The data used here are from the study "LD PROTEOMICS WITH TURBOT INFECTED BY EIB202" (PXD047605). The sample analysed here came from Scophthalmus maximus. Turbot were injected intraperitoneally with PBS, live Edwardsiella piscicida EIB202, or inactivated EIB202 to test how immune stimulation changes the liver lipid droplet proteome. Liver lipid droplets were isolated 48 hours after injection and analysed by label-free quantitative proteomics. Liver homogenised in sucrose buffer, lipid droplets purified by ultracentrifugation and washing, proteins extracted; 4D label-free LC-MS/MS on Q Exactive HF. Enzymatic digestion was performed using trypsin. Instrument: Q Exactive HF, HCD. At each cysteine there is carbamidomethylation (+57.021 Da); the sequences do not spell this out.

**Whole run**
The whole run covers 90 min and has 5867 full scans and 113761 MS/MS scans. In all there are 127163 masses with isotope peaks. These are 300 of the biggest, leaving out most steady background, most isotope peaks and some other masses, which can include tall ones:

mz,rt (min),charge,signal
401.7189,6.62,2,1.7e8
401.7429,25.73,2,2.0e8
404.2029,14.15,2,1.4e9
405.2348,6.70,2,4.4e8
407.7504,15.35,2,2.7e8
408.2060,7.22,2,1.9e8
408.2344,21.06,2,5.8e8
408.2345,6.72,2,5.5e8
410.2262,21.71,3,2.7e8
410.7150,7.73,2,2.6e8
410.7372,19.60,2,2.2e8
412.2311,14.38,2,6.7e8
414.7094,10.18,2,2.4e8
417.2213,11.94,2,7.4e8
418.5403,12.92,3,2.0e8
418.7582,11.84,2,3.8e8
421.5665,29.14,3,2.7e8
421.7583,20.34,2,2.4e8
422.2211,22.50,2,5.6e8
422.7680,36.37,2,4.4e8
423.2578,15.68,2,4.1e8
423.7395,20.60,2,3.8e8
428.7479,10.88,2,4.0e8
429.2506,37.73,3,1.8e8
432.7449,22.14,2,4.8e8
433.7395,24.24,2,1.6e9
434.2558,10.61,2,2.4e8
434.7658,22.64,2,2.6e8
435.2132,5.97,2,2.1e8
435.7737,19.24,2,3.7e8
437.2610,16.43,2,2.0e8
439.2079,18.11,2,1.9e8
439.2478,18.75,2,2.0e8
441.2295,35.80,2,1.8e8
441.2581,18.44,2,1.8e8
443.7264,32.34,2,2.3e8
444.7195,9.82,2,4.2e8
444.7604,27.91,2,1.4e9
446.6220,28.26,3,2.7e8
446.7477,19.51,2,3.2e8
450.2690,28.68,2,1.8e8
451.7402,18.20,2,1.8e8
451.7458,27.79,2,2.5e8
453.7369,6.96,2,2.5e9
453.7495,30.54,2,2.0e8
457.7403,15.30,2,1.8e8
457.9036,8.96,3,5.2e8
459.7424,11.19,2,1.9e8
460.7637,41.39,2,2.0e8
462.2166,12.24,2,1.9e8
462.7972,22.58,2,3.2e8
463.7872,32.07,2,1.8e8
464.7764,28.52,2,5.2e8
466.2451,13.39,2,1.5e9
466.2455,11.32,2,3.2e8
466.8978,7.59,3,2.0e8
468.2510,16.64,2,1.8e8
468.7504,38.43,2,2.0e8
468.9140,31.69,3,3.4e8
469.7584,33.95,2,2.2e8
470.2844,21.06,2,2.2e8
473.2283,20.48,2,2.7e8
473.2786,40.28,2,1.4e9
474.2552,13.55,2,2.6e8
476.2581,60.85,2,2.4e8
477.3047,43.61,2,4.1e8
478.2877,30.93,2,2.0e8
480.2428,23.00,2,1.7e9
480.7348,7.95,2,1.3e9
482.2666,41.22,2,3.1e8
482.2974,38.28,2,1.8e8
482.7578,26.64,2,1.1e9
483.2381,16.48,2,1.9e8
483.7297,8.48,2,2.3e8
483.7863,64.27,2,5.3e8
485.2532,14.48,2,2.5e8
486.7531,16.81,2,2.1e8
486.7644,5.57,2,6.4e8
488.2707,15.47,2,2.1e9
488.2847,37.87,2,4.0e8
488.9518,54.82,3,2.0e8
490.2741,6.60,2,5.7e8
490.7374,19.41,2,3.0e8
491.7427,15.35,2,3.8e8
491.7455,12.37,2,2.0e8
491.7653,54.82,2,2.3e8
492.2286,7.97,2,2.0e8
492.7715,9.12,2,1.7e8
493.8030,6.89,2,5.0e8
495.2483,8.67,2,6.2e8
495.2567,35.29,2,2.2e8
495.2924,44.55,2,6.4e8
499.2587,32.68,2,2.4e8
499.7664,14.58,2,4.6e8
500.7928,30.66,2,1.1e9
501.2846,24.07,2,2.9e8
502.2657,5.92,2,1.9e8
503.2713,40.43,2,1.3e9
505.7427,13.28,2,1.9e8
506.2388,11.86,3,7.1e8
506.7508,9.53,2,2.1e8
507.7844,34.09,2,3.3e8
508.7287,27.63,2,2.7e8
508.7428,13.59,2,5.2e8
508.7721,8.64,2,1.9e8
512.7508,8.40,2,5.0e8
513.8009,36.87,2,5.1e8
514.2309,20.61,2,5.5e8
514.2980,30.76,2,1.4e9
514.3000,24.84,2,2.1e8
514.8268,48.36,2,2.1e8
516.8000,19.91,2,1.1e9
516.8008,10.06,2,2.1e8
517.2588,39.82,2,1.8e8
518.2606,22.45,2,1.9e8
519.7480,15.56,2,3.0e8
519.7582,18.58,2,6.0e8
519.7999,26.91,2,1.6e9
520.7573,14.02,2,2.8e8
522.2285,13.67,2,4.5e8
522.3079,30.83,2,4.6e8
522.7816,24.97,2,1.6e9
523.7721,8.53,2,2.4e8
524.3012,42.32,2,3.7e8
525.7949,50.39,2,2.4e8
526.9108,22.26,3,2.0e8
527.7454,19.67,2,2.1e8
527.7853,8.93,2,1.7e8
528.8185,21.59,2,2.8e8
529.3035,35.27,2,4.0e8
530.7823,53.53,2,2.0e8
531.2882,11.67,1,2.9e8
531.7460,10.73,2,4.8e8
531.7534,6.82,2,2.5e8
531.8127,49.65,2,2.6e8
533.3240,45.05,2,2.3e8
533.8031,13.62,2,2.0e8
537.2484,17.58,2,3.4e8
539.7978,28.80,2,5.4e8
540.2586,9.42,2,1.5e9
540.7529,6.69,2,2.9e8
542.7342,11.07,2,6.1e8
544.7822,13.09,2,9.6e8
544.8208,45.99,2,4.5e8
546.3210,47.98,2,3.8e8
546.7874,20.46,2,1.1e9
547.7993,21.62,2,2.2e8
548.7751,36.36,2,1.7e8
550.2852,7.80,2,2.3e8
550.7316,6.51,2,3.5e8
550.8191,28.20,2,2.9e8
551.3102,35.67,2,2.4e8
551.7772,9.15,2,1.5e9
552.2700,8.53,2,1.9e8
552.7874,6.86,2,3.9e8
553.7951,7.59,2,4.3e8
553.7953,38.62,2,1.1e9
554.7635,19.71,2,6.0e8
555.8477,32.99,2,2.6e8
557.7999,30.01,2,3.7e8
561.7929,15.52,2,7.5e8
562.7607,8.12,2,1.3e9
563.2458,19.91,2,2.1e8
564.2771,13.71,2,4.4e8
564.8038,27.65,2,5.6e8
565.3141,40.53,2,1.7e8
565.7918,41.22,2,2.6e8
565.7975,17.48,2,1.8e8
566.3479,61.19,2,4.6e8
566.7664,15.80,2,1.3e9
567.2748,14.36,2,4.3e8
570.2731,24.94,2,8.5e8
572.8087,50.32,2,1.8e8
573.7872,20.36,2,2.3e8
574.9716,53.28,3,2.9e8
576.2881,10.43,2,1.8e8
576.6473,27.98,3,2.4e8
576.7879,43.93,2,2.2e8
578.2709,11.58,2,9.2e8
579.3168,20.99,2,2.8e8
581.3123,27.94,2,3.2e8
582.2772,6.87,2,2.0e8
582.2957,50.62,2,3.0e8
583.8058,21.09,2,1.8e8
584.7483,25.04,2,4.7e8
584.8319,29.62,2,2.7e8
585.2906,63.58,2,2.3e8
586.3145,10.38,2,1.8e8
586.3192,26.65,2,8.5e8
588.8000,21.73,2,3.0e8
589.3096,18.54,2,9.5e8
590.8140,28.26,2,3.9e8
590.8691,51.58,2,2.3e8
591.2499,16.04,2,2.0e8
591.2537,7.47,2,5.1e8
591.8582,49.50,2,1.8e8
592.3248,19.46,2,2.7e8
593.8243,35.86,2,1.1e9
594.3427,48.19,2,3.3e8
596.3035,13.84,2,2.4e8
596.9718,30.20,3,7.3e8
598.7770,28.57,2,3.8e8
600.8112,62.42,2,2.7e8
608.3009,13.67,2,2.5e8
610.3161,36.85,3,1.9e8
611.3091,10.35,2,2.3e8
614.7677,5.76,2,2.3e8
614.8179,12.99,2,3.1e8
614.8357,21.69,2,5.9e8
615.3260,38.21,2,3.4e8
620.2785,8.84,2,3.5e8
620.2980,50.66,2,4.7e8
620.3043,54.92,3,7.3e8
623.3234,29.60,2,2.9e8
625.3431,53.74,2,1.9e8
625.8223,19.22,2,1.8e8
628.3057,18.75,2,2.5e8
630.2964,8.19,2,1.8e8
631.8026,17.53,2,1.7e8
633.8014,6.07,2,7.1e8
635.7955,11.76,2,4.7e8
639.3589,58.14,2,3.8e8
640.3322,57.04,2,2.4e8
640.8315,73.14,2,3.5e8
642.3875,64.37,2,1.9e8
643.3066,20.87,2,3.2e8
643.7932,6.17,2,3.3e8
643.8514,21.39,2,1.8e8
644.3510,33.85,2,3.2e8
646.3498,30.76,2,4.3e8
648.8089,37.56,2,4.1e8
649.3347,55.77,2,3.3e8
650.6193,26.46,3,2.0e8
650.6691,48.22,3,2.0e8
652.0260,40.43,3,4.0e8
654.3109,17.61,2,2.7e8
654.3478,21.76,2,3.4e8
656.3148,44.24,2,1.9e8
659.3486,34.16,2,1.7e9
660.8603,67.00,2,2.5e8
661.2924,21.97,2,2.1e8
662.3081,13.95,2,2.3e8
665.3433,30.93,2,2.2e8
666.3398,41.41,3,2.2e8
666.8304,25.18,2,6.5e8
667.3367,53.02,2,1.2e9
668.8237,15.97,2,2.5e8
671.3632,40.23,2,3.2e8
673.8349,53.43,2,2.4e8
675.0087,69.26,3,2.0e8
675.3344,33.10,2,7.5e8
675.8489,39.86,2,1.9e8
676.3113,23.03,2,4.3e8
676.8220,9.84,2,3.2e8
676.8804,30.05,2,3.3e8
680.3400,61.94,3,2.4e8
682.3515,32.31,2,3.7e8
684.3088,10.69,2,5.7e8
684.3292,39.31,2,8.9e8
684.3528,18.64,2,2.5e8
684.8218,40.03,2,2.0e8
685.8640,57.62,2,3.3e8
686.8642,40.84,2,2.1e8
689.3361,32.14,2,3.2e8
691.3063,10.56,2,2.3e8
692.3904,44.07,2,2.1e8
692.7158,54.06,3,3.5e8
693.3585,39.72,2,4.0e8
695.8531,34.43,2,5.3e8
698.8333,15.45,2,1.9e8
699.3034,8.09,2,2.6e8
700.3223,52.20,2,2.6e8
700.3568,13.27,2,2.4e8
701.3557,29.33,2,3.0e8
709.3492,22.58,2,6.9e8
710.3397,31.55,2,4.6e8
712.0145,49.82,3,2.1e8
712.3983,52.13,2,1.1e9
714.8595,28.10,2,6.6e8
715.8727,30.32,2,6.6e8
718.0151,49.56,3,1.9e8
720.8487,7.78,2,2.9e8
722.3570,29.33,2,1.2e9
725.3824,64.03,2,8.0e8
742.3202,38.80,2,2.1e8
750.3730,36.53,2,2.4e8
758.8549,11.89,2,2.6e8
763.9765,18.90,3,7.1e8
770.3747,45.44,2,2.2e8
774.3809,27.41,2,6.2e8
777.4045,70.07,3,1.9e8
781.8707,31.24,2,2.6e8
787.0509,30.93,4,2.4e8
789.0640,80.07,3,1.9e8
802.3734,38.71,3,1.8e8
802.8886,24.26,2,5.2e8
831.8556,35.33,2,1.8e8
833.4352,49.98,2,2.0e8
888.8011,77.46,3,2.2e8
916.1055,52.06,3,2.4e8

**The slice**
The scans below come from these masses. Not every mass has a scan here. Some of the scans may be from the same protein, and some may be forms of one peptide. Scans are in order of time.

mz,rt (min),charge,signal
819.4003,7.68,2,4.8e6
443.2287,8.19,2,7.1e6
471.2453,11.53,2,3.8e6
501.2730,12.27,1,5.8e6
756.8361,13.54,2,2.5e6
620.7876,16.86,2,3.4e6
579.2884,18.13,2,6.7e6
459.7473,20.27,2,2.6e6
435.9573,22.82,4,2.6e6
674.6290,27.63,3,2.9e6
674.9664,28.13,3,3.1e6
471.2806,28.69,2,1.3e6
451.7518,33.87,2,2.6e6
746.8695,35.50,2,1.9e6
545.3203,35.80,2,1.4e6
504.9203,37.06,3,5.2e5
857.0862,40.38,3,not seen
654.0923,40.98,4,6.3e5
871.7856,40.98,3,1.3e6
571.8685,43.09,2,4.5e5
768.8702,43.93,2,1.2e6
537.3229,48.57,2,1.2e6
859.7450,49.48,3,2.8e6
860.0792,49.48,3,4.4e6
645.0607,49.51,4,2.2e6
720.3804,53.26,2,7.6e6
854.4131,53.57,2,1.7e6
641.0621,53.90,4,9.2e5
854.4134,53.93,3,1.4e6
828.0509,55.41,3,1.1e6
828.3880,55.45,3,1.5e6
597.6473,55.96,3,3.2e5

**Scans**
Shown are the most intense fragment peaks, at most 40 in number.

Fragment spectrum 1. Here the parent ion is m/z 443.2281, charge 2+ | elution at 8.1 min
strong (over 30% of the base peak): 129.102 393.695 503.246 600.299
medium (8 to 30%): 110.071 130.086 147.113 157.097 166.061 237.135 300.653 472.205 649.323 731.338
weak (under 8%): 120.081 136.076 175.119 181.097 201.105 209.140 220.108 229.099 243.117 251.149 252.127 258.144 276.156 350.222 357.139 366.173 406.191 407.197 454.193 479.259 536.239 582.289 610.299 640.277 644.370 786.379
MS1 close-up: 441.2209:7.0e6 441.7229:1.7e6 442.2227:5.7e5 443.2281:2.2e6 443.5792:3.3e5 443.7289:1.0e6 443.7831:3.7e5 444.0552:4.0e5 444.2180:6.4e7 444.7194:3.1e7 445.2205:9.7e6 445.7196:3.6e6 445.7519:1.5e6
Call: VHLEMEK
Conf.: almost certain
What each peak is:
147.11  y1+
276.16  y2+
407.20  y3+
536.24  y4+
649.32  y5+
786.38  y6+
393.70  y6++
237.14  b2+
350.22  b3+
479.26  b4+
610.30  b5+
129.10  y1-H2O+
130.09  y1-NH3+
258.14  y2-H2O+
209.14  a2+
110.07  imm. H
Looks chimeric with: GVMPPGSDK, 2+, precursor 444.22. Ions: b2+ 157.10, y4+ 406.19, y5+ 503.25, y6+ 600.30, y7+ 731.34

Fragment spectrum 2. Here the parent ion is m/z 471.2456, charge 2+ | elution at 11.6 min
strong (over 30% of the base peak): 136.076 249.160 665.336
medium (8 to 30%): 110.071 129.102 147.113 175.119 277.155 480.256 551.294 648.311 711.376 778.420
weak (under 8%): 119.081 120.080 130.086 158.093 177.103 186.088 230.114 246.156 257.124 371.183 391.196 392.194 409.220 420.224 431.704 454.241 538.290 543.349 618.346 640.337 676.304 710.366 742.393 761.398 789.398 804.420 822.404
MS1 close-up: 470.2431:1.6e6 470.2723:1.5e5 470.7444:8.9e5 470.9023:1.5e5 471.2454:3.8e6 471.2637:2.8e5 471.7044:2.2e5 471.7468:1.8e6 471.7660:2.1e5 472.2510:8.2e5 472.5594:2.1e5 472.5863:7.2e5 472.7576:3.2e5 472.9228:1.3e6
Call: YLNAAYAR
Conf.: almost certain
What each peak is:
175.12  y1+
246.16  y2+
409.22  y3+
480.26  y4+
551.29  y5+
665.34  y6+
778.42  y7+
277.16  b2+
391.20  b3+
158.09  y1-NH3+
392.19  y3-NH3+
648.31  y6-NH3+
761.40  y7-NH3+
249.16  a2+
186.09  int. NA
257.12  int. NAA
136.08  imm. Y

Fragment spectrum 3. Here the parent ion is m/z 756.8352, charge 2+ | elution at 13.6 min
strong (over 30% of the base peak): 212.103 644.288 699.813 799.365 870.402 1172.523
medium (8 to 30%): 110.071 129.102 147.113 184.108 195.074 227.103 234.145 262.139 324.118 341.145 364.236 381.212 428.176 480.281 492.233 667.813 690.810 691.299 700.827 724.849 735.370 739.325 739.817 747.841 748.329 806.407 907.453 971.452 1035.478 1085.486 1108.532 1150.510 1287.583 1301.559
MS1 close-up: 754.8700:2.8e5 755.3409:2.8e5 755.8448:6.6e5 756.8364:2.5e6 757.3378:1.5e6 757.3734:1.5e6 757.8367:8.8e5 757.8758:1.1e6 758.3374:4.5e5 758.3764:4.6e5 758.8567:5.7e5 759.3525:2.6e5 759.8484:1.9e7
Call: NPESNTAGM[Oxidation]DVFSK
Conf.: almost certain
What each peak is:
147.11  y1+
234.15  y2+
381.21  y3+
480.28  y4+
799.37  y7+
870.40  y8+
971.45  y9+
1085.49  y10+
1172.52  y11+
1301.56  y12+
699.81  y13++
212.10  b2+
341.15  b3+
428.18  b4+
129.10  y1-H2O+
735.37  y7-CH4SO+
806.41  y8-CH4SO+
907.45  y9-CH4SO+
1108.53  y11-CH4SO+
667.81  y13-CH4SO++
690.81  y13-H2O++
691.30  y13-NH3++
195.07  b2-NH3+
324.12  b3-NH3+
184.11  a2+
227.10  int. PE

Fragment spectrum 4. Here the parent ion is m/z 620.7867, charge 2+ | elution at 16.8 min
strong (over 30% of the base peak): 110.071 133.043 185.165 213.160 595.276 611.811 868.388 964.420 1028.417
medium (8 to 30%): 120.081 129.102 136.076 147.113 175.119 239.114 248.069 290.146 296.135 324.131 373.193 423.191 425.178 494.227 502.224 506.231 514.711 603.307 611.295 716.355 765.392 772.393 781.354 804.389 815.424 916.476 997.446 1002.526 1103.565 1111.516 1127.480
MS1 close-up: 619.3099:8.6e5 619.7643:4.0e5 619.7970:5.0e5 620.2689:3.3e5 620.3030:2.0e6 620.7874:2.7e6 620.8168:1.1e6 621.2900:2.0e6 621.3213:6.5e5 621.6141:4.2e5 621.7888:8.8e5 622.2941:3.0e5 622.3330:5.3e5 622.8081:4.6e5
Call: IVCSWTAM[Oxidation]EK
Conf.: almost certain
What each peak is:
147.11  y1+
423.19  y3+
494.23  y4+
595.28  y5+
781.35  y6+
868.39  y7+
1028.42  y8+
514.71  y8++
1127.48  y9+
213.16  b2+
373.19  b3+
129.10  y1-H2O+
804.39  y7-CH4SO+
964.42  y8-CH4SO+
185.17  a2+
248.07  int. CS
133.04  imm. C(cam)

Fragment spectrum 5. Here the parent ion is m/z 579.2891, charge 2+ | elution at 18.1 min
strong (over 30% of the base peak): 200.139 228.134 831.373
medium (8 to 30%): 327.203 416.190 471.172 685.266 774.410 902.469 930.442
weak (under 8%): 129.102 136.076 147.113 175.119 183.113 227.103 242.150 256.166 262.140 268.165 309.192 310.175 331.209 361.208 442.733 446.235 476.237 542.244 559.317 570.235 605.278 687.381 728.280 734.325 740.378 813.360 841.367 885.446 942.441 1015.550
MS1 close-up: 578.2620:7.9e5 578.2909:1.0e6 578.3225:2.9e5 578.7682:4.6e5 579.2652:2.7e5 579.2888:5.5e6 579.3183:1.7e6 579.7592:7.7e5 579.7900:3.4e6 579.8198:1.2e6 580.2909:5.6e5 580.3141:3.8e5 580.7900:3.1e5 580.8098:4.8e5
Call: NLVPEEDVDK
Conf.: almost certain
What each peak is:
147.11  y1+
262.14  y2+
361.21  y3+
476.24  y4+
605.28  y5+
734.33  y6+
831.37  y7+
416.19  y7++
930.44  y8+
228.13  b2+
327.20  b3+
129.10  y1-H2O+
813.36  y7-H2O+
309.19  b3-H2O+
310.18  b3-NH3+
200.14  a2+
227.10  int. PE
471.17  int. PEED
685.27  int. PEEDVD
Looks chimeric with: AAIQSQLDGVR, 2+, precursor 579.32. Ions: y1+ 175.12, b3+ 256.17, y3+ 331.21, y4+ 446.24, y5+ 559.32, y6+ 687.38, y7+ 774.41, y8+ 902.47, y9+ 1015.55

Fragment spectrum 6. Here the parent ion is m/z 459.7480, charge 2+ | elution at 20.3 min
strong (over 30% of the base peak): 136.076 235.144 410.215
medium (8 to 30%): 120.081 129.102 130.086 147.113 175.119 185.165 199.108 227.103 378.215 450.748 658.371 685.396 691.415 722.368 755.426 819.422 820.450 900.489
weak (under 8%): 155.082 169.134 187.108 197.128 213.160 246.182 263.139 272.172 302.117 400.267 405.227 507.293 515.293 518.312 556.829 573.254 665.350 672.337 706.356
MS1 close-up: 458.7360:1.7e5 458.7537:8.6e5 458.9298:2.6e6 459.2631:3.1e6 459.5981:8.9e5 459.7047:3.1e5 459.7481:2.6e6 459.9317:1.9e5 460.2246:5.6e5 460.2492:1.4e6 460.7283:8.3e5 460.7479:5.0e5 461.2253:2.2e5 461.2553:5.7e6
Call: VPGM[Oxidation]LVMR
Conf.: almost certain
What each peak is:
175.12  y1+
405.23  y3+
518.31  y4+
665.35  y5+
722.37  y6+
819.42  y7+
410.22  y7++
197.13  b2+
658.37  y6-CH4SO+
755.43  y7-CH4SO+
378.22  y7-CH4SO++
169.13  a2+
450.75  prec-H2O++
302.12  int. PGM[Oxidation]
Looks chimeric with: YVVISQGLDKPR, 3+, precursor 458.93. Ions: b2+ 263.14, y2+ 272.17, y3+ 400.27, y4+ 515.29, y6+ 685.40, y8+ 900.49

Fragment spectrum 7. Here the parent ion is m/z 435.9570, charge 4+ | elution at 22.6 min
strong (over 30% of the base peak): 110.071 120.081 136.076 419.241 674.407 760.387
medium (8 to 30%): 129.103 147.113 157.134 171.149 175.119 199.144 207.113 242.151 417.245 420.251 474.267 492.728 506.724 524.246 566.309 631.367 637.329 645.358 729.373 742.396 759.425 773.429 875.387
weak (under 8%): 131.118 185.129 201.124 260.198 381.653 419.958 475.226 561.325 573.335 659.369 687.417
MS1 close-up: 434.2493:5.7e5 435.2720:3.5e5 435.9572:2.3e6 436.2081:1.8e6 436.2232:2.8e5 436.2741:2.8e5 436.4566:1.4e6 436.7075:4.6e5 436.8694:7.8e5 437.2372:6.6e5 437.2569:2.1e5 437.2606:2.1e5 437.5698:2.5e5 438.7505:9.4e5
Call: HPM[Oxidation]HQDLHYFPFR
Conf.: highly likely
What each peak is:
175.12  y1+
419.24  y3+
566.31  y4+
729.37  y5+
381.65  b6++
875.39  b7+
506.72  b8++
419.96  prec-CH4SO++++
110.07  imm. H
120.08  imm. F
136.08  imm. Y

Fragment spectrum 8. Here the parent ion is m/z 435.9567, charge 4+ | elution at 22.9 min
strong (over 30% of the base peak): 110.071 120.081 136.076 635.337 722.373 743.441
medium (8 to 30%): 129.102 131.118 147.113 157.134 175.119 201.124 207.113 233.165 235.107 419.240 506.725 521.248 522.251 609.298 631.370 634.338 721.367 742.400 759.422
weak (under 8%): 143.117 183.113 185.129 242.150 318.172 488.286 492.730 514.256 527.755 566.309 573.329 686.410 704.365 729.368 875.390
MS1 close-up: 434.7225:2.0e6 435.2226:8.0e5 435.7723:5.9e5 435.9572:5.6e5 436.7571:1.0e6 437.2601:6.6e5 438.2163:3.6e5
Same precursor as scan 7 and at about the same time. The peaks in common include scan 7's b7+, b8++, y1+, y3+, y4+ and y5+.
Call: HPM[Oxidation]HQDLHYFPFR
Conf.: more likely than not
What each peak is:
175.12  y1+
419.24  y3+
566.31  y4+
729.37  y5+
875.39  b7+
506.73  b8++
110.07  imm. H
120.08  imm. F
136.08  imm. Y

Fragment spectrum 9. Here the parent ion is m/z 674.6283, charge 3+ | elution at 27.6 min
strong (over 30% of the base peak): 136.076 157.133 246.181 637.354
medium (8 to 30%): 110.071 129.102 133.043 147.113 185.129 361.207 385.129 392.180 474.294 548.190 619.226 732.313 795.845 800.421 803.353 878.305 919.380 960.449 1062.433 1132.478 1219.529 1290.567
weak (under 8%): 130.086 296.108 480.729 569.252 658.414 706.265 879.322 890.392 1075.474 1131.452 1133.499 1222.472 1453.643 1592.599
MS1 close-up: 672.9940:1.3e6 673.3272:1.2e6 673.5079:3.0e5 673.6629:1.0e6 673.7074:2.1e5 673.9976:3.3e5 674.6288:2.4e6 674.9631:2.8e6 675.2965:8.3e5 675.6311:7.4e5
Call: AISCHYASGDCYYIDVK
Conf.: almost certain
What each peak is:
147.11  y1+
246.18  y2+
361.21  y3+
474.29  y4+
637.35  y5+
800.42  y6+
960.45  y7+
480.73  y7++
1075.47  y8+
1219.53  y10+
1290.57  y11+
1453.64  y12+
795.85  y13++
919.38  y15++
185.13  b2+
569.25  b5+
732.31  b6+
803.35  b7+
890.39  b8+
1062.43  b10+
1222.47  b11+
129.10  y1-H2O+
130.09  y1-NH3+
157.13  a2+
385.13  int. SCH
392.18  int. YID
548.19  int. SCHY
110.07  imm. H
133.04  imm. C(cam)
136.08  imm. Y

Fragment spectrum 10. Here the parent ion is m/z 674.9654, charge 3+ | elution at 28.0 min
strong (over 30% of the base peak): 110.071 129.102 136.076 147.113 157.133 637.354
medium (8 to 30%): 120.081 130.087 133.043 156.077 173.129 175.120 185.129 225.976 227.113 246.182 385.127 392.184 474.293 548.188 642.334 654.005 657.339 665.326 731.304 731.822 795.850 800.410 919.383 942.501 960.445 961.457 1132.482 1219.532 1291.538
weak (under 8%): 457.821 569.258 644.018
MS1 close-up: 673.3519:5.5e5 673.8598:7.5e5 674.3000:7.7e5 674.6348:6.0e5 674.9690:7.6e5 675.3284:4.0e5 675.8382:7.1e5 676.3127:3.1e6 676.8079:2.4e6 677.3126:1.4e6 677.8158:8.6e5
Call: AISCHYASGDCYYIDVK with an M+1 precursor
Conf.: almost certain
What each peak is:
147.11  y1+
246.18  y2+
474.29  y4+
637.35  y5+
800.41  y6+
960.45  y7+
1219.53  y10+
795.85  y13++
919.38  y15++
185.13  b2+
569.26  b5+
129.10  y1-H2O+
130.09  y1-NH3+
157.13  a2+
385.13  int. SCH
392.18  int. YID
110.07  imm. H
133.04  imm. C(cam)
136.08  imm. Y
961.46  y7+ 13C

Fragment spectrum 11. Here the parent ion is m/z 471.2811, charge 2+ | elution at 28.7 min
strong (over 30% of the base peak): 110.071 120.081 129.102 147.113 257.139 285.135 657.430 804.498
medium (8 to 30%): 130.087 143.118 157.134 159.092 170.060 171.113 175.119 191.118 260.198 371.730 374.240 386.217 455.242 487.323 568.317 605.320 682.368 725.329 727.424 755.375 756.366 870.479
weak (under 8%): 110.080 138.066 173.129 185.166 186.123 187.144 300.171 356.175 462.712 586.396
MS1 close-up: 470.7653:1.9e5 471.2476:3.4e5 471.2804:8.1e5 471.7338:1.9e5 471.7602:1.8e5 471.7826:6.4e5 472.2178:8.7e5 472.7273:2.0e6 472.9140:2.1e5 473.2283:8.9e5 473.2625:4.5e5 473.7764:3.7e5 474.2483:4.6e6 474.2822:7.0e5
Call: HFAVLNLK
Conf.: almost certain
What each peak is:
147.11  y1+
260.20  y2+
374.24  y3+
487.32  y4+
586.40  y5+
657.43  y6+
804.50  y7+
285.14  b2+
356.18  b3+
455.24  b4+
682.37  b6+
129.10  y1-H2O+
130.09  y1-NH3+
257.14  a2+
143.12  int. AV-CO
171.11  int. AV
110.07  imm. H
120.08  imm. F

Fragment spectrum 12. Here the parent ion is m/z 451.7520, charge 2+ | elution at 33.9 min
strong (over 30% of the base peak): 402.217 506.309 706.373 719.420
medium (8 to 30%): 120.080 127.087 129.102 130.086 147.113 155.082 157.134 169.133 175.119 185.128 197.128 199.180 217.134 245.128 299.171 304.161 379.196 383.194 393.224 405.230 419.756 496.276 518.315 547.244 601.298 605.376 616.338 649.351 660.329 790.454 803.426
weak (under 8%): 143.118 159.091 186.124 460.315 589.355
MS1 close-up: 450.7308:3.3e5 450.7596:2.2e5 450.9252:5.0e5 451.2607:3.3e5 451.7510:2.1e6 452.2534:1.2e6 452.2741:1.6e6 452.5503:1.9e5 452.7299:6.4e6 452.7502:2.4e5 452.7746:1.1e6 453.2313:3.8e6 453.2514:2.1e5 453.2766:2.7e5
Against scan 6, the neutral mass is about 15.99 Da lighter. The peaks in common include that scan's b2+, y1+, y3+ and y4+. Moved by the same mass, divided by the ion's charge: that scan's y5+ to 649.35, y6+ to 706.37, y7+ to 803.43, y7++ to 402.22.
Call: VPGMLVMR
Conf.: almost certain
What each peak is:
175.12  y1+
405.23  y3+
518.32  y4+
649.35  y5+
706.37  y6+
803.43  y7+
402.22  y7++
197.13  b2+
169.13  a2+
Looks chimeric with: LANVLFAR, 2+, precursor 452.27. Ions: b2+ 185.13, b3+ 299.17, y3+ 393.22, y4+ 506.31, y5+ 605.38, y6+ 719.42, y7+ 790.45

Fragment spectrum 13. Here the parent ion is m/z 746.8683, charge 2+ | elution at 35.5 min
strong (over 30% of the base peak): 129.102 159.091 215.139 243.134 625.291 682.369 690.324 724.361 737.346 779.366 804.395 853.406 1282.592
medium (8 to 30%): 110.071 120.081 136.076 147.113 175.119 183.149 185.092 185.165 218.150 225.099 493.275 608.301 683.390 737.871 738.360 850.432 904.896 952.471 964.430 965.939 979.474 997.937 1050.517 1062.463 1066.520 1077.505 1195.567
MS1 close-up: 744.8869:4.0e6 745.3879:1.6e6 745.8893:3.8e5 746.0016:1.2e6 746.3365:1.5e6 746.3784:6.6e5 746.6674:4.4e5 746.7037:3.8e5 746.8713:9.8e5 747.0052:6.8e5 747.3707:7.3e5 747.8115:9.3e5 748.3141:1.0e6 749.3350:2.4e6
Call: LPSENVEVSFTDR
Conf.: almost certain
What each peak is:
175.12  y1+
625.29  y5+
724.36  y6+
853.41  y7+
952.47  y8+
1066.52  y9+
1195.57  y10+
1282.59  y11+
690.32  y12++
850.43  b8-H2O+
183.15  a2+
737.87  prec-H2O++
738.36  prec-NH3++
185.09  int. PS
120.08  imm. F
Looks chimeric with: IEWM[Oxidation]ESHQEAELEDFQAK, 3+, precursor 746.00. Ions: y1+ 147.11, y2+ 218.15, b2+ 243.13, y4+ 493.28, y5+ 608.30, y6+ 737.35, y8+ 979.47, y9+ 1050.52

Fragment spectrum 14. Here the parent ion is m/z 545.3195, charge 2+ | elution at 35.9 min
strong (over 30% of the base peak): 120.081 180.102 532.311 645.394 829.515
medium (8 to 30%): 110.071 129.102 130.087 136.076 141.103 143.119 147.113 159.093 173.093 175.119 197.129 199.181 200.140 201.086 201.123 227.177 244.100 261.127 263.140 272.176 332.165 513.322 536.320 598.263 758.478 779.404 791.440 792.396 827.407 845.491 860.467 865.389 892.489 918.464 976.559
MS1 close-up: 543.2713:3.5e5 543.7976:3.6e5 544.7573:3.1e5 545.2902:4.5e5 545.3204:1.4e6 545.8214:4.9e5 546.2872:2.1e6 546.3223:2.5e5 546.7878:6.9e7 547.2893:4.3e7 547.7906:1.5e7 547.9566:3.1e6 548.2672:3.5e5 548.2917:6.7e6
Call: LM[Oxidation]ALLGQSLK
Conf.: almost certain
What each peak is:
147.11  y1+
532.31  y5+
645.39  y6+
758.48  y7+
829.52  y8+
976.56  y9+
261.13  b2+
332.17  b3+
129.10  y1-H2O+
130.09  y1-NH3+
197.13  b2-CH4SO+
513.32  prec-CH4SO++
536.32  prec-H2O++

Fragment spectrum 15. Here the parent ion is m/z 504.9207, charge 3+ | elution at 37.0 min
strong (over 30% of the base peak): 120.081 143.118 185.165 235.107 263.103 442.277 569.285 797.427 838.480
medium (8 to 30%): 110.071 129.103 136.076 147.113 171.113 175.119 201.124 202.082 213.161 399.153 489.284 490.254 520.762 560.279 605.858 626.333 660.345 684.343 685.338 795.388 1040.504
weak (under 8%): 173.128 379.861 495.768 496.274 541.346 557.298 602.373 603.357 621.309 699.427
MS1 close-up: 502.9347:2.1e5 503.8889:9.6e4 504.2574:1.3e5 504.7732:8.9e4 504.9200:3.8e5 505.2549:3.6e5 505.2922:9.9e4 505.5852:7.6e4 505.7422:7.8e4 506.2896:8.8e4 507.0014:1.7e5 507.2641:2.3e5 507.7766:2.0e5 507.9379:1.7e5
Call: DFLPGEDHLSNIR
Conf.: highly likely
What each peak is:
175.12  y1+
489.28  y4+
602.37  y5+
1040.50  y9+
520.76  y9++
569.29  y10++
379.86  y10+++
263.10  b2+
560.28  y10-H2O++
235.11  a2+
173.13  int. LS-CO
201.12  int. LS
202.08  int. SN
399.15  int. PGED
110.07  imm. H
120.08  imm. F

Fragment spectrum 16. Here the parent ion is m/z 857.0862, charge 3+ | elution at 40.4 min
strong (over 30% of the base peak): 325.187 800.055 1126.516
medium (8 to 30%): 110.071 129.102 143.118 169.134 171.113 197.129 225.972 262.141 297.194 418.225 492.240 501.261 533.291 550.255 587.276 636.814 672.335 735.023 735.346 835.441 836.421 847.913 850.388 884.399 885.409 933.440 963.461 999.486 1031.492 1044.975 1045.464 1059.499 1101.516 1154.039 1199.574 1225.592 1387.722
Call: unassigned

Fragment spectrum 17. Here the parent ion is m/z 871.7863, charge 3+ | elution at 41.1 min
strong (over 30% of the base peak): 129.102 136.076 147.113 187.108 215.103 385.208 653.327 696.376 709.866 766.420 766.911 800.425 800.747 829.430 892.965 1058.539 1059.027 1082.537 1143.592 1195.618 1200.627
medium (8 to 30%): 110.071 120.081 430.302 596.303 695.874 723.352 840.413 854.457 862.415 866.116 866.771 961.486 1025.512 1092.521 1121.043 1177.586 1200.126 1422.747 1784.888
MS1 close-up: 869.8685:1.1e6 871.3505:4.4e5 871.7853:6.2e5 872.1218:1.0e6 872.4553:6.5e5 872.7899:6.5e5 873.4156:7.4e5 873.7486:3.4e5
Call: DVIGIGHHPHQNLIGTYSEDGLLK
Conf.: almost certain
What each peak is:
147.11  y1+
430.30  y4+
1025.51  y9+
1082.54  y10+
1195.62  y11+
1422.75  y13+
892.97  y16++
961.49  y17++
1058.54  y19++
1143.59  y21++
1200.13  y22++
800.43  y22+++
215.10  b2+
385.21  b4+
829.43  b8+
596.30  b11++
653.33  b12++
709.87  b13++
766.42  b14++
1092.52  b20++
1121.04  b21++
1177.59  b22++
129.10  y1-H2O+
766.91  y14-H2O++
187.11  a2+
866.12  prec-NH3+++
110.07  imm. H
136.08  imm. Y
1200.63  y22++ 13C

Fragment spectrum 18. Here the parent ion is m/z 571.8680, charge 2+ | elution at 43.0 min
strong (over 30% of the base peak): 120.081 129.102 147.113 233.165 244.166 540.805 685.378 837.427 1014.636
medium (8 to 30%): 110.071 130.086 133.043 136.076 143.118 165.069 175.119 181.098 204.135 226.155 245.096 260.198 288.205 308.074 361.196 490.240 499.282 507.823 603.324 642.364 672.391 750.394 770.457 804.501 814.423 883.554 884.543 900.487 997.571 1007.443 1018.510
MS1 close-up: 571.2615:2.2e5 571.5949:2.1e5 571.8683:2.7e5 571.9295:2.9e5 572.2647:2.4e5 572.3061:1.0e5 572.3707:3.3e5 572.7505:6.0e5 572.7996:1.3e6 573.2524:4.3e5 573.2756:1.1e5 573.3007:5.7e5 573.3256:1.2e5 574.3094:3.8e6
Call: KPINFAVILK
Conf.: almost certain
What each peak is:
147.11  y1+
260.20  y2+
804.50  y7+
1014.64  y9+
507.82  y9++
226.16  b2+
770.46  b7+
129.10  y1-H2O+
130.09  y1-NH3+
642.36  int. PINFAV
120.08  imm. F
Looks chimeric with: M[Oxidation]CSFLEWR, 2+, precursor 572.75. Ions: y1+ 175.12, b2+ 308.07, y2+ 361.20, y3+ 490.24, y4+ 603.32, y5+ 750.39, y6+ 837.43

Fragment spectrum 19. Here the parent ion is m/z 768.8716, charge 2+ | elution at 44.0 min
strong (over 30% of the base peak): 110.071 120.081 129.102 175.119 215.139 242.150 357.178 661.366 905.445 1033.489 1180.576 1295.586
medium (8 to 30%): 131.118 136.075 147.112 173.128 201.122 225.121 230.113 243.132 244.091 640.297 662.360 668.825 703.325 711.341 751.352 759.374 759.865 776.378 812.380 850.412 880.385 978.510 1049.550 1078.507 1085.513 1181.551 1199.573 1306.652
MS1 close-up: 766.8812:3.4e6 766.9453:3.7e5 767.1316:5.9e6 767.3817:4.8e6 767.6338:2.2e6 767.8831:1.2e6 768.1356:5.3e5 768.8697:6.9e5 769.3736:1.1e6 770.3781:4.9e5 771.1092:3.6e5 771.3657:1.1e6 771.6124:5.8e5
Call: IQDFQEDPELFR
Conf.: almost certain
What each peak is:
175.12  y1+
661.37  y5+
905.45  y7+
1033.49  y8+
1180.58  y9+
1295.59  y10+
242.15  b2+
357.18  b3+
759.37  y6-NH3+
703.33  y11-H2O++
225.12  b2-NH3+
759.87  prec-H2O++
215.14  int. EL-CO
243.13  int. EL
244.09  int. QD
120.08  imm. F

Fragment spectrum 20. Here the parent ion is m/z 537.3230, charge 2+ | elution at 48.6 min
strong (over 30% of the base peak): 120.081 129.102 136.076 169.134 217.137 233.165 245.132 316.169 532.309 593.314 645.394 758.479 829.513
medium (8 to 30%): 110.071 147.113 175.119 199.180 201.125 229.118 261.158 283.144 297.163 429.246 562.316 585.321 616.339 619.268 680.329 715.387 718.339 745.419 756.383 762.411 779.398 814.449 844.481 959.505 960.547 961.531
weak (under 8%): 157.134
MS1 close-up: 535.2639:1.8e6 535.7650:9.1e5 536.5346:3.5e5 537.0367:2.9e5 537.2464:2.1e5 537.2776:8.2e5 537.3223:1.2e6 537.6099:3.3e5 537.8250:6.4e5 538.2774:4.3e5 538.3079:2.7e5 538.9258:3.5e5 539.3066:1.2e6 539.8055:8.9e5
Compared with scan 14, the neutral mass is about 15.99 Da lighter. The peaks in common include scan 14's y1+, y5+, y6+, y7+ and y8+. Shifted by that mass: that scan's b2+ to 245.13, b3+ to 316.17, y9+ to 960.55.
Call: LMALLGQSLK
Conf.: almost certain
What each peak is:
147.11  y1+
532.31  y5+
645.39  y6+
758.48  y7+
829.51  y8+
960.55  y9+
245.13  b2+
316.17  b3+
814.45  b8+
129.10  y1-H2O+
217.14  a2+
201.13  int. SL

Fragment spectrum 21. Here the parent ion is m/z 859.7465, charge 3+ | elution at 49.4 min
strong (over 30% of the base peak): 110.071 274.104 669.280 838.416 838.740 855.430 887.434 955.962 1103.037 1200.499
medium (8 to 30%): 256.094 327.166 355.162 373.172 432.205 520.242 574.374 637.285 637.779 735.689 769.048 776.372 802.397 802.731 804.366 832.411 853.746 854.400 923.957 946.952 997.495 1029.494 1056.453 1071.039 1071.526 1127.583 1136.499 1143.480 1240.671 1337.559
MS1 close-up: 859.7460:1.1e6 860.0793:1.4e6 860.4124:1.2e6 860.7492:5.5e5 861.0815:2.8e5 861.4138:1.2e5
Call: GDTVFFHPLLIHGSGM[Oxidation]NETEGFR
Conf.: highly likely
What each peak is:
1056.45  y9+
1143.48  y10+
1200.50  y11+
1337.56  y12+
669.28  y12++
887.43  y16++
955.96  y17++
1029.49  y18++
1103.04  y19++
802.40  y21+++
274.10  b3+
373.17  b4+
520.24  b5+
804.37  b7+
1127.58  b10+
1240.67  b11+
1136.50  y11-CH4SO+
637.29  y12-CH4SO++
855.43  y16-CH4SO++
946.95  y17-H2O++
997.50  y18-CH4SO++
1071.04  y19-CH4SO++
256.09  b3-H2O+
355.16  b4-H2O+
776.37  a7+
838.42  prec-CH4SO+++
853.75  prec-H2O+++
432.21  int. FFH
574.37  int. PLLIH
110.07  imm. H
802.73  y21+++ 13C

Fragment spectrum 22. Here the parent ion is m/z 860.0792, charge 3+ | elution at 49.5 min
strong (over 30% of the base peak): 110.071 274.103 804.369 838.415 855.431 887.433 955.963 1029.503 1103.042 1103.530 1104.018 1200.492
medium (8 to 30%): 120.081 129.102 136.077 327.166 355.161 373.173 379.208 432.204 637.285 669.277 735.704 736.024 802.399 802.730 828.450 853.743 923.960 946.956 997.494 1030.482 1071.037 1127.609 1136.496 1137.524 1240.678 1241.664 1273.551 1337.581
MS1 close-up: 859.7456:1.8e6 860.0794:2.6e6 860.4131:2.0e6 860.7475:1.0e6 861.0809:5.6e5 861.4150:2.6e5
Call: GDTVFFHPLLIHGSGM[Oxidation]NETEGFR with an M+1 precursor
Conf.: highly likely
What each peak is:
379.21  y3+
1200.49  y11+
669.28  y12++
887.43  y16++
955.96  y17++
1029.50  y18++
1103.04  y19++
802.40  y21+++
274.10  b3+
373.17  b4+
804.37  b7+
1127.61  b10+
1240.68  b11+
1136.50  y11-CH4SO+
1273.55  y12-CH4SO+
637.29  y12-CH4SO++
855.43  y16-CH4SO++
923.96  y17-CH4SO++
946.96  y17-H2O++
997.49  y18-CH4SO++
1071.04  y19-CH4SO++
355.16  b4-H2O+
838.42  prec-CH4SO+++
853.74  prec-H2O+++
432.20  int. FFH
110.07  imm. H
120.08  imm. F
802.73  y21+++ 13C

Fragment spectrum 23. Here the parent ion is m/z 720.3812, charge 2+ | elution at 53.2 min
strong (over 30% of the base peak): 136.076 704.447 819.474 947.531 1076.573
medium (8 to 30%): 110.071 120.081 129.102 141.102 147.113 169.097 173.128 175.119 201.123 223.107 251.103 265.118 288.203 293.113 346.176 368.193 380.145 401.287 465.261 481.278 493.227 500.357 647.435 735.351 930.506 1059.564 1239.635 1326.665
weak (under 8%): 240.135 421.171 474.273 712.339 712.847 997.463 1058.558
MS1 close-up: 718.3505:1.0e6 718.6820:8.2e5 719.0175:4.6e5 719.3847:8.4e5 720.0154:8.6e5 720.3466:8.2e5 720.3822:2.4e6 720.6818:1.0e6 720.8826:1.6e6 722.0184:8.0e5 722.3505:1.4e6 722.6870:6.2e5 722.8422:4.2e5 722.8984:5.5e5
Call: LSYEQN[Deamidated]GFVLIR
Conf.: almost certain
What each peak is:
175.12  y1+
288.20  y2+
401.29  y3+
500.36  y4+
704.45  y6+
819.47  y7+
947.53  y8+
474.27  y8++
1076.57  y9+
1239.64  y10+
1326.67  y11+
201.12  b2+
493.23  b4+
930.51  y8-NH3+
1058.56  y9-H2O+
346.18  b3-H2O+
173.13  a2+
223.11  int. SY-CO
251.10  int. SY
265.12  int. YE-CO
293.11  int. YE
380.15  int. SYE
421.17  int. YEQ
120.08  imm. F
136.08  imm. Y
1059.56  y9-H2O+ 13C

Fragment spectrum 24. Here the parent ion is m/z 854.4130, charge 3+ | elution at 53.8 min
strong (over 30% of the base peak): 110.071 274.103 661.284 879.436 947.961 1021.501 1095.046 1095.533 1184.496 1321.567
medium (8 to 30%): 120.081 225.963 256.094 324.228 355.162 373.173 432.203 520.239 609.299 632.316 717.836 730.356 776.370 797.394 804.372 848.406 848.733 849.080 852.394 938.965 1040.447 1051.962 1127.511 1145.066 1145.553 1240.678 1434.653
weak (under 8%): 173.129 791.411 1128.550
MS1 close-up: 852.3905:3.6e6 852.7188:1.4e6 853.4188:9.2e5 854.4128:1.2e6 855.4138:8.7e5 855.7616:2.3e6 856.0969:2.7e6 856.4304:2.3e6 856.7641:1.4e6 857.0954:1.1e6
Relative to scan 21, this peptide measures about 16.00 Da lighter. Recurring here: that scan's b3+, b4+, b5+, b7+ and b11+. Moved by the same mass, divided by the ion's charge: scan 21's y9+ to 1040.45, y11+ to 1184.50, y12+ to 1321.57, y12++ to 661.28, y16++ to 879.44.
Call: GDTVFFHPLLIHGSGMNETEGFR
Conf.: almost certain
What each peak is:
609.30  y5+
852.39  y7+
1040.45  y9+
1184.50  y11+
1321.57  y12+
661.28  y12++
1434.65  y13+
717.84  y13++
879.44  y16++
947.96  y17++
1021.50  y18++
1095.05  y19++
274.10  b3+
373.17  b4+
520.24  b5+
804.37  b7+
1240.68  b11+
938.97  y17-H2O++
256.09  b3-H2O+
355.16  b4-H2O+
776.37  a7+
848.41  prec-H2O+++
848.73  prec-NH3+++
324.23  int. PLL
432.20  int. FFH
110.07  imm. H
120.08  imm. F

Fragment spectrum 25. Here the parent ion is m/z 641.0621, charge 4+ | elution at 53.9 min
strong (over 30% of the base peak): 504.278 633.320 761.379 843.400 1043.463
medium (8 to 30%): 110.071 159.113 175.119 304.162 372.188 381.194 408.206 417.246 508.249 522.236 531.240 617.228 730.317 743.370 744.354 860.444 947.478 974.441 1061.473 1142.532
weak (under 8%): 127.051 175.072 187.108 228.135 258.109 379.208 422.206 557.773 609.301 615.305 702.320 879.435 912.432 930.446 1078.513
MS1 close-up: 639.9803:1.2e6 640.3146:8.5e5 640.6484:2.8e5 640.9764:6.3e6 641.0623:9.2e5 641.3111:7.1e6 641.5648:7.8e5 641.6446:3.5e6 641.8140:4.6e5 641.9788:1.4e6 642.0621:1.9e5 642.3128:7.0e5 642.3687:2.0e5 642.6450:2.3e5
Call: GDTVFFHPLLIHGSGMNETEGFR
Conf.: highly likely
What each peak is:
175.12  y1+
379.21  y3+
508.25  y4+
609.30  y5+
879.44  y16++
912.43  b17++
110.07  imm. H

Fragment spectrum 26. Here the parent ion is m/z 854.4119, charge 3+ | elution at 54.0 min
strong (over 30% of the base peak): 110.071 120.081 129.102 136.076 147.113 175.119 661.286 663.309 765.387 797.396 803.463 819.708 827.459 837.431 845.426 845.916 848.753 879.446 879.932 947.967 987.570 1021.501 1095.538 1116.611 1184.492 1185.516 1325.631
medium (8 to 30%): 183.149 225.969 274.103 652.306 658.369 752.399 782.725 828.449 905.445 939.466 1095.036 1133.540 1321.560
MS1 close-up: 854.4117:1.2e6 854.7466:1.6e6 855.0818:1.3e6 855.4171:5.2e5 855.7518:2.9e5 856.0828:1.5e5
The same precursor as scan 24 and at about the same time. The peaks in common include scan 24's b3+, y11+, y12+, y12++, y16++, y17++, y18++ and y19++.
Call: GDTVFFHPLLIHGSGMNETEGFR
Conf.: highly likely
What each peak is:
175.12  y1+
1184.49  y11+
1321.56  y12+
661.29  y12++
879.45  y16++
947.97  y17++
1021.50  y18++
1095.04  y19++
274.10  b3+
752.40  b14-H2O++
110.07  imm. H
120.08  imm. F
1095.54  y19++ 13C

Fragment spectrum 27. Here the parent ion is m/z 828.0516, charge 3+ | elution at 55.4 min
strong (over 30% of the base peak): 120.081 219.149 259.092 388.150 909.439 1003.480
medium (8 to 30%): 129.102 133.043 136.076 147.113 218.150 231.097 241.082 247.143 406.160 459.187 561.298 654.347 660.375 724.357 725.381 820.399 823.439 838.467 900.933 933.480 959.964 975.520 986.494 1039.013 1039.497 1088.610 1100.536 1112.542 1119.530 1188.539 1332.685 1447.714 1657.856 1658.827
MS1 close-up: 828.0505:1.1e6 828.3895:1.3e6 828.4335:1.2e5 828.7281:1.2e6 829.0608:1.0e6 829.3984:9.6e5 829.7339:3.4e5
Call: EEFASTCPIDDEIHIAYSSVAK
Conf.: almost certain
What each peak is:
147.11  y1+
218.15  y2+
654.35  y6+
725.38  y7+
838.47  y8+
975.52  y9+
1088.61  y10+
1332.69  y12+
1447.71  y13+
724.36  y13++
1657.86  y15+
909.44  y16++
959.96  y17++
1003.48  y18++
1039.01  y19++
1112.54  y20++
259.09  b2+
406.16  b3+
129.10  y1-H2O+
900.93  y16-NH3++
241.08  b2-H2O+
388.15  b3-H2O+
459.19  b4-H2O+
231.10  a2+
120.08  imm. F
133.04  imm. C(cam)
136.08  imm. Y
Looks chimeric with: FVDGLM[Oxidation]IHSGDPVNYYVDTAVR, 3+, precursor 828.73. Ions: b2+ 247.14, y5+ 561.30, y8+ 986.49, y9+ 1100.54, b11+ 1188.54

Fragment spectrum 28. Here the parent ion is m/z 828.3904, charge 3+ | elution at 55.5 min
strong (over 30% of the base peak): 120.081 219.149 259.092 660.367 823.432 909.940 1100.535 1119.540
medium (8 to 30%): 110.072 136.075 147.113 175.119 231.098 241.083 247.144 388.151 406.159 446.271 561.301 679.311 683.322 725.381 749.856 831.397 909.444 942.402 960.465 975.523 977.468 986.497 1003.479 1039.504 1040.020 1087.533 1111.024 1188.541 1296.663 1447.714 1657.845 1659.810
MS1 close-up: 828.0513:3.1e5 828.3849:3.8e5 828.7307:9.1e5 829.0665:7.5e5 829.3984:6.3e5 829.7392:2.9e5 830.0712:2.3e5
Call: EEFASTCPIDDEIHIAYSSVAK with an M+1 precursor
Conf.: highly likely
What each peak is:
147.11  y1+
725.38  y7+
975.52  y9+
1447.71  y13+
1657.85  y15+
909.44  y16++
1003.48  y18++
259.09  b2+
406.16  b3+
241.08  b2-H2O+
388.15  b3-H2O+
231.10  a2+
683.32  int. PIDDEI
110.07  imm. H
120.08  imm. F
136.08  imm. Y
909.94  y16++ 13C

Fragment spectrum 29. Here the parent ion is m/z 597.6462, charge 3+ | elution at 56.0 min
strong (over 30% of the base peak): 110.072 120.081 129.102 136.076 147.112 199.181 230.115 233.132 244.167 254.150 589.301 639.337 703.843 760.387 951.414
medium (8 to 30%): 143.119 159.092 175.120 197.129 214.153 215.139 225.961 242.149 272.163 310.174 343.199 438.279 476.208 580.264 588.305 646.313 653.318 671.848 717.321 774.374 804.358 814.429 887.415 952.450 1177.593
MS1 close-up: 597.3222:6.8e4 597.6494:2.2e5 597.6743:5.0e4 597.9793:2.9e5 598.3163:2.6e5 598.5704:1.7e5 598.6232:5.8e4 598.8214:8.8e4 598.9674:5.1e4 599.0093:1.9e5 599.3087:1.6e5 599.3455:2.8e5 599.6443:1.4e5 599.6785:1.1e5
Call: GTLITQLIFSHSNM[Oxidation]GR
Conf.: highly likely
What each peak is:
175.12  y1+
717.32  y6+
951.41  y8+
476.21  y8++
1177.59  y10+
589.30  y10++
653.32  y11++
703.84  y12++
760.39  y13++
272.16  b3+
887.42  y8-CH4SO+
671.85  y12-CH4SO++
254.15  b3-H2O+
244.17  a3+
197.13  int. TL-H2O
215.14  int. TL
230.12  int. TQ
242.15  int. QL
343.20  int. ITQ
110.07  imm. H
120.08  imm. F

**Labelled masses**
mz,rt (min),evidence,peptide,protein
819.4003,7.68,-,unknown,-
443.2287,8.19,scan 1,VHLEMEK,PHYH
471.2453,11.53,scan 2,YLNAAYAR,clic1
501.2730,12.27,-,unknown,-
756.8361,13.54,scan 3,NPESNTAGM[Oxidation]DVFSK,clic1
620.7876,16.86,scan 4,IVCSWTAM[Oxidation]EK,PHYH
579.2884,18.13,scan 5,NLVPEEDVDK,PHYH
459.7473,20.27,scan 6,VPGM[Oxidation]LVMR,PHYH
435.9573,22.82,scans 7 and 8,HPM[Oxidation]HQDLHYFPFR,PHYH
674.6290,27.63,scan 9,AISCHYASGDCYYIDVK,PHYH
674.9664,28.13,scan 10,AISCHYASGDCYYIDVK with an M+1 precursor,PHYH
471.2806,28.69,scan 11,HFAVLNLK,TIR domain-containing protein (A0A6A4RKV4)
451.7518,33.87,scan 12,VPGMLVMR,PHYH
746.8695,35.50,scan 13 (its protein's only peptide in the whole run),LPSENVEVSFTDR,Calcyclin-binding protein (A0A6A4TLI8) (rests on one peptide)
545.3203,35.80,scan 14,LM[Oxidation]ALLGQSLK,smu1a
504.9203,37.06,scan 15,DFLPGEDHLSNIR,TIR domain-containing protein (A0A6A4RKV4)
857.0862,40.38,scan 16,unknown,-
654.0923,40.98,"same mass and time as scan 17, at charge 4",DVIGIGHHPHQNLIGTYSEDGLLK,smu1a
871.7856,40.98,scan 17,DVIGIGHHPHQNLIGTYSEDGLLK,smu1a
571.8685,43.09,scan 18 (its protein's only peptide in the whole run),KPINFAVILK,NOC2L (rests on one peptide)
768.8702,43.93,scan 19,IQDFQEDPELFR,PHYH
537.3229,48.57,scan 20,LMALLGQSLK,smu1a
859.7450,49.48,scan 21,GDTVFFHPLLIHGSGM[Oxidation]NETEGFR,PHYH
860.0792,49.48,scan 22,GDTVFFHPLLIHGSGM[Oxidation]NETEGFR with an M+1 precursor,PHYH
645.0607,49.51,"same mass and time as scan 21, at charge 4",GDTVFFHPLLIHGSGM[Oxidation]NETEGFR,PHYH
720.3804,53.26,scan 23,LSYEQN[Deamidated]GFVLIR,PHYH
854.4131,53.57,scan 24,GDTVFFHPLLIHGSGMNETEGFR,PHYH
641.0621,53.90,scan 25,GDTVFFHPLLIHGSGMNETEGFR,PHYH
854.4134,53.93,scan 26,GDTVFFHPLLIHGSGMNETEGFR,PHYH
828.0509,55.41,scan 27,EEFASTCPIDDEIHIAYSSVAK,clic1
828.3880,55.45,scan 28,EEFASTCPIDDEIHIAYSSVAK with an M+1 precursor,clic1
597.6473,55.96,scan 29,GTLITQLIFSHSNM[Oxidation]GR,TIR domain-containing protein (A0A6A4RKV4)

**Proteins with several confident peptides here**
- Scans 1, 4, 5, 6, 7, 9, 10, 12, 19, 21, 22, 23, 24, 25 and 26: 9 peptides of Phytanoyl-CoA dioxygenase, peroxisomal (PHYH, A0A8D3AKI1). These scans cover residues 113-134, 149-156, 175-186, 226-238, 243-252, 300-329 and 331-347 of its 391 residues. Scan 8 may belong here too.
- Scans 2, 3, 27 and 28: 3 peptides of Chloride intracellular channel protein (clic1, A0A8D3BF05). These scans cover residues 146-159 and 255-284 of its 287 residues.
- Scans 11, 15 and 29: 3 peptides of TIR domain-containing protein (F2P81_023746, A0A6A4RKV4). These scans cover residues 234-241, 291-306 and 786-798 of its 929 residues.
- Scans 14, 17 and 20: 2 peptides of WD40 repeat-containing protein SMU1 (smu1a, A0A8D3A3K3). These scans cover residues 161-170 and 486-509 of its 513 residues.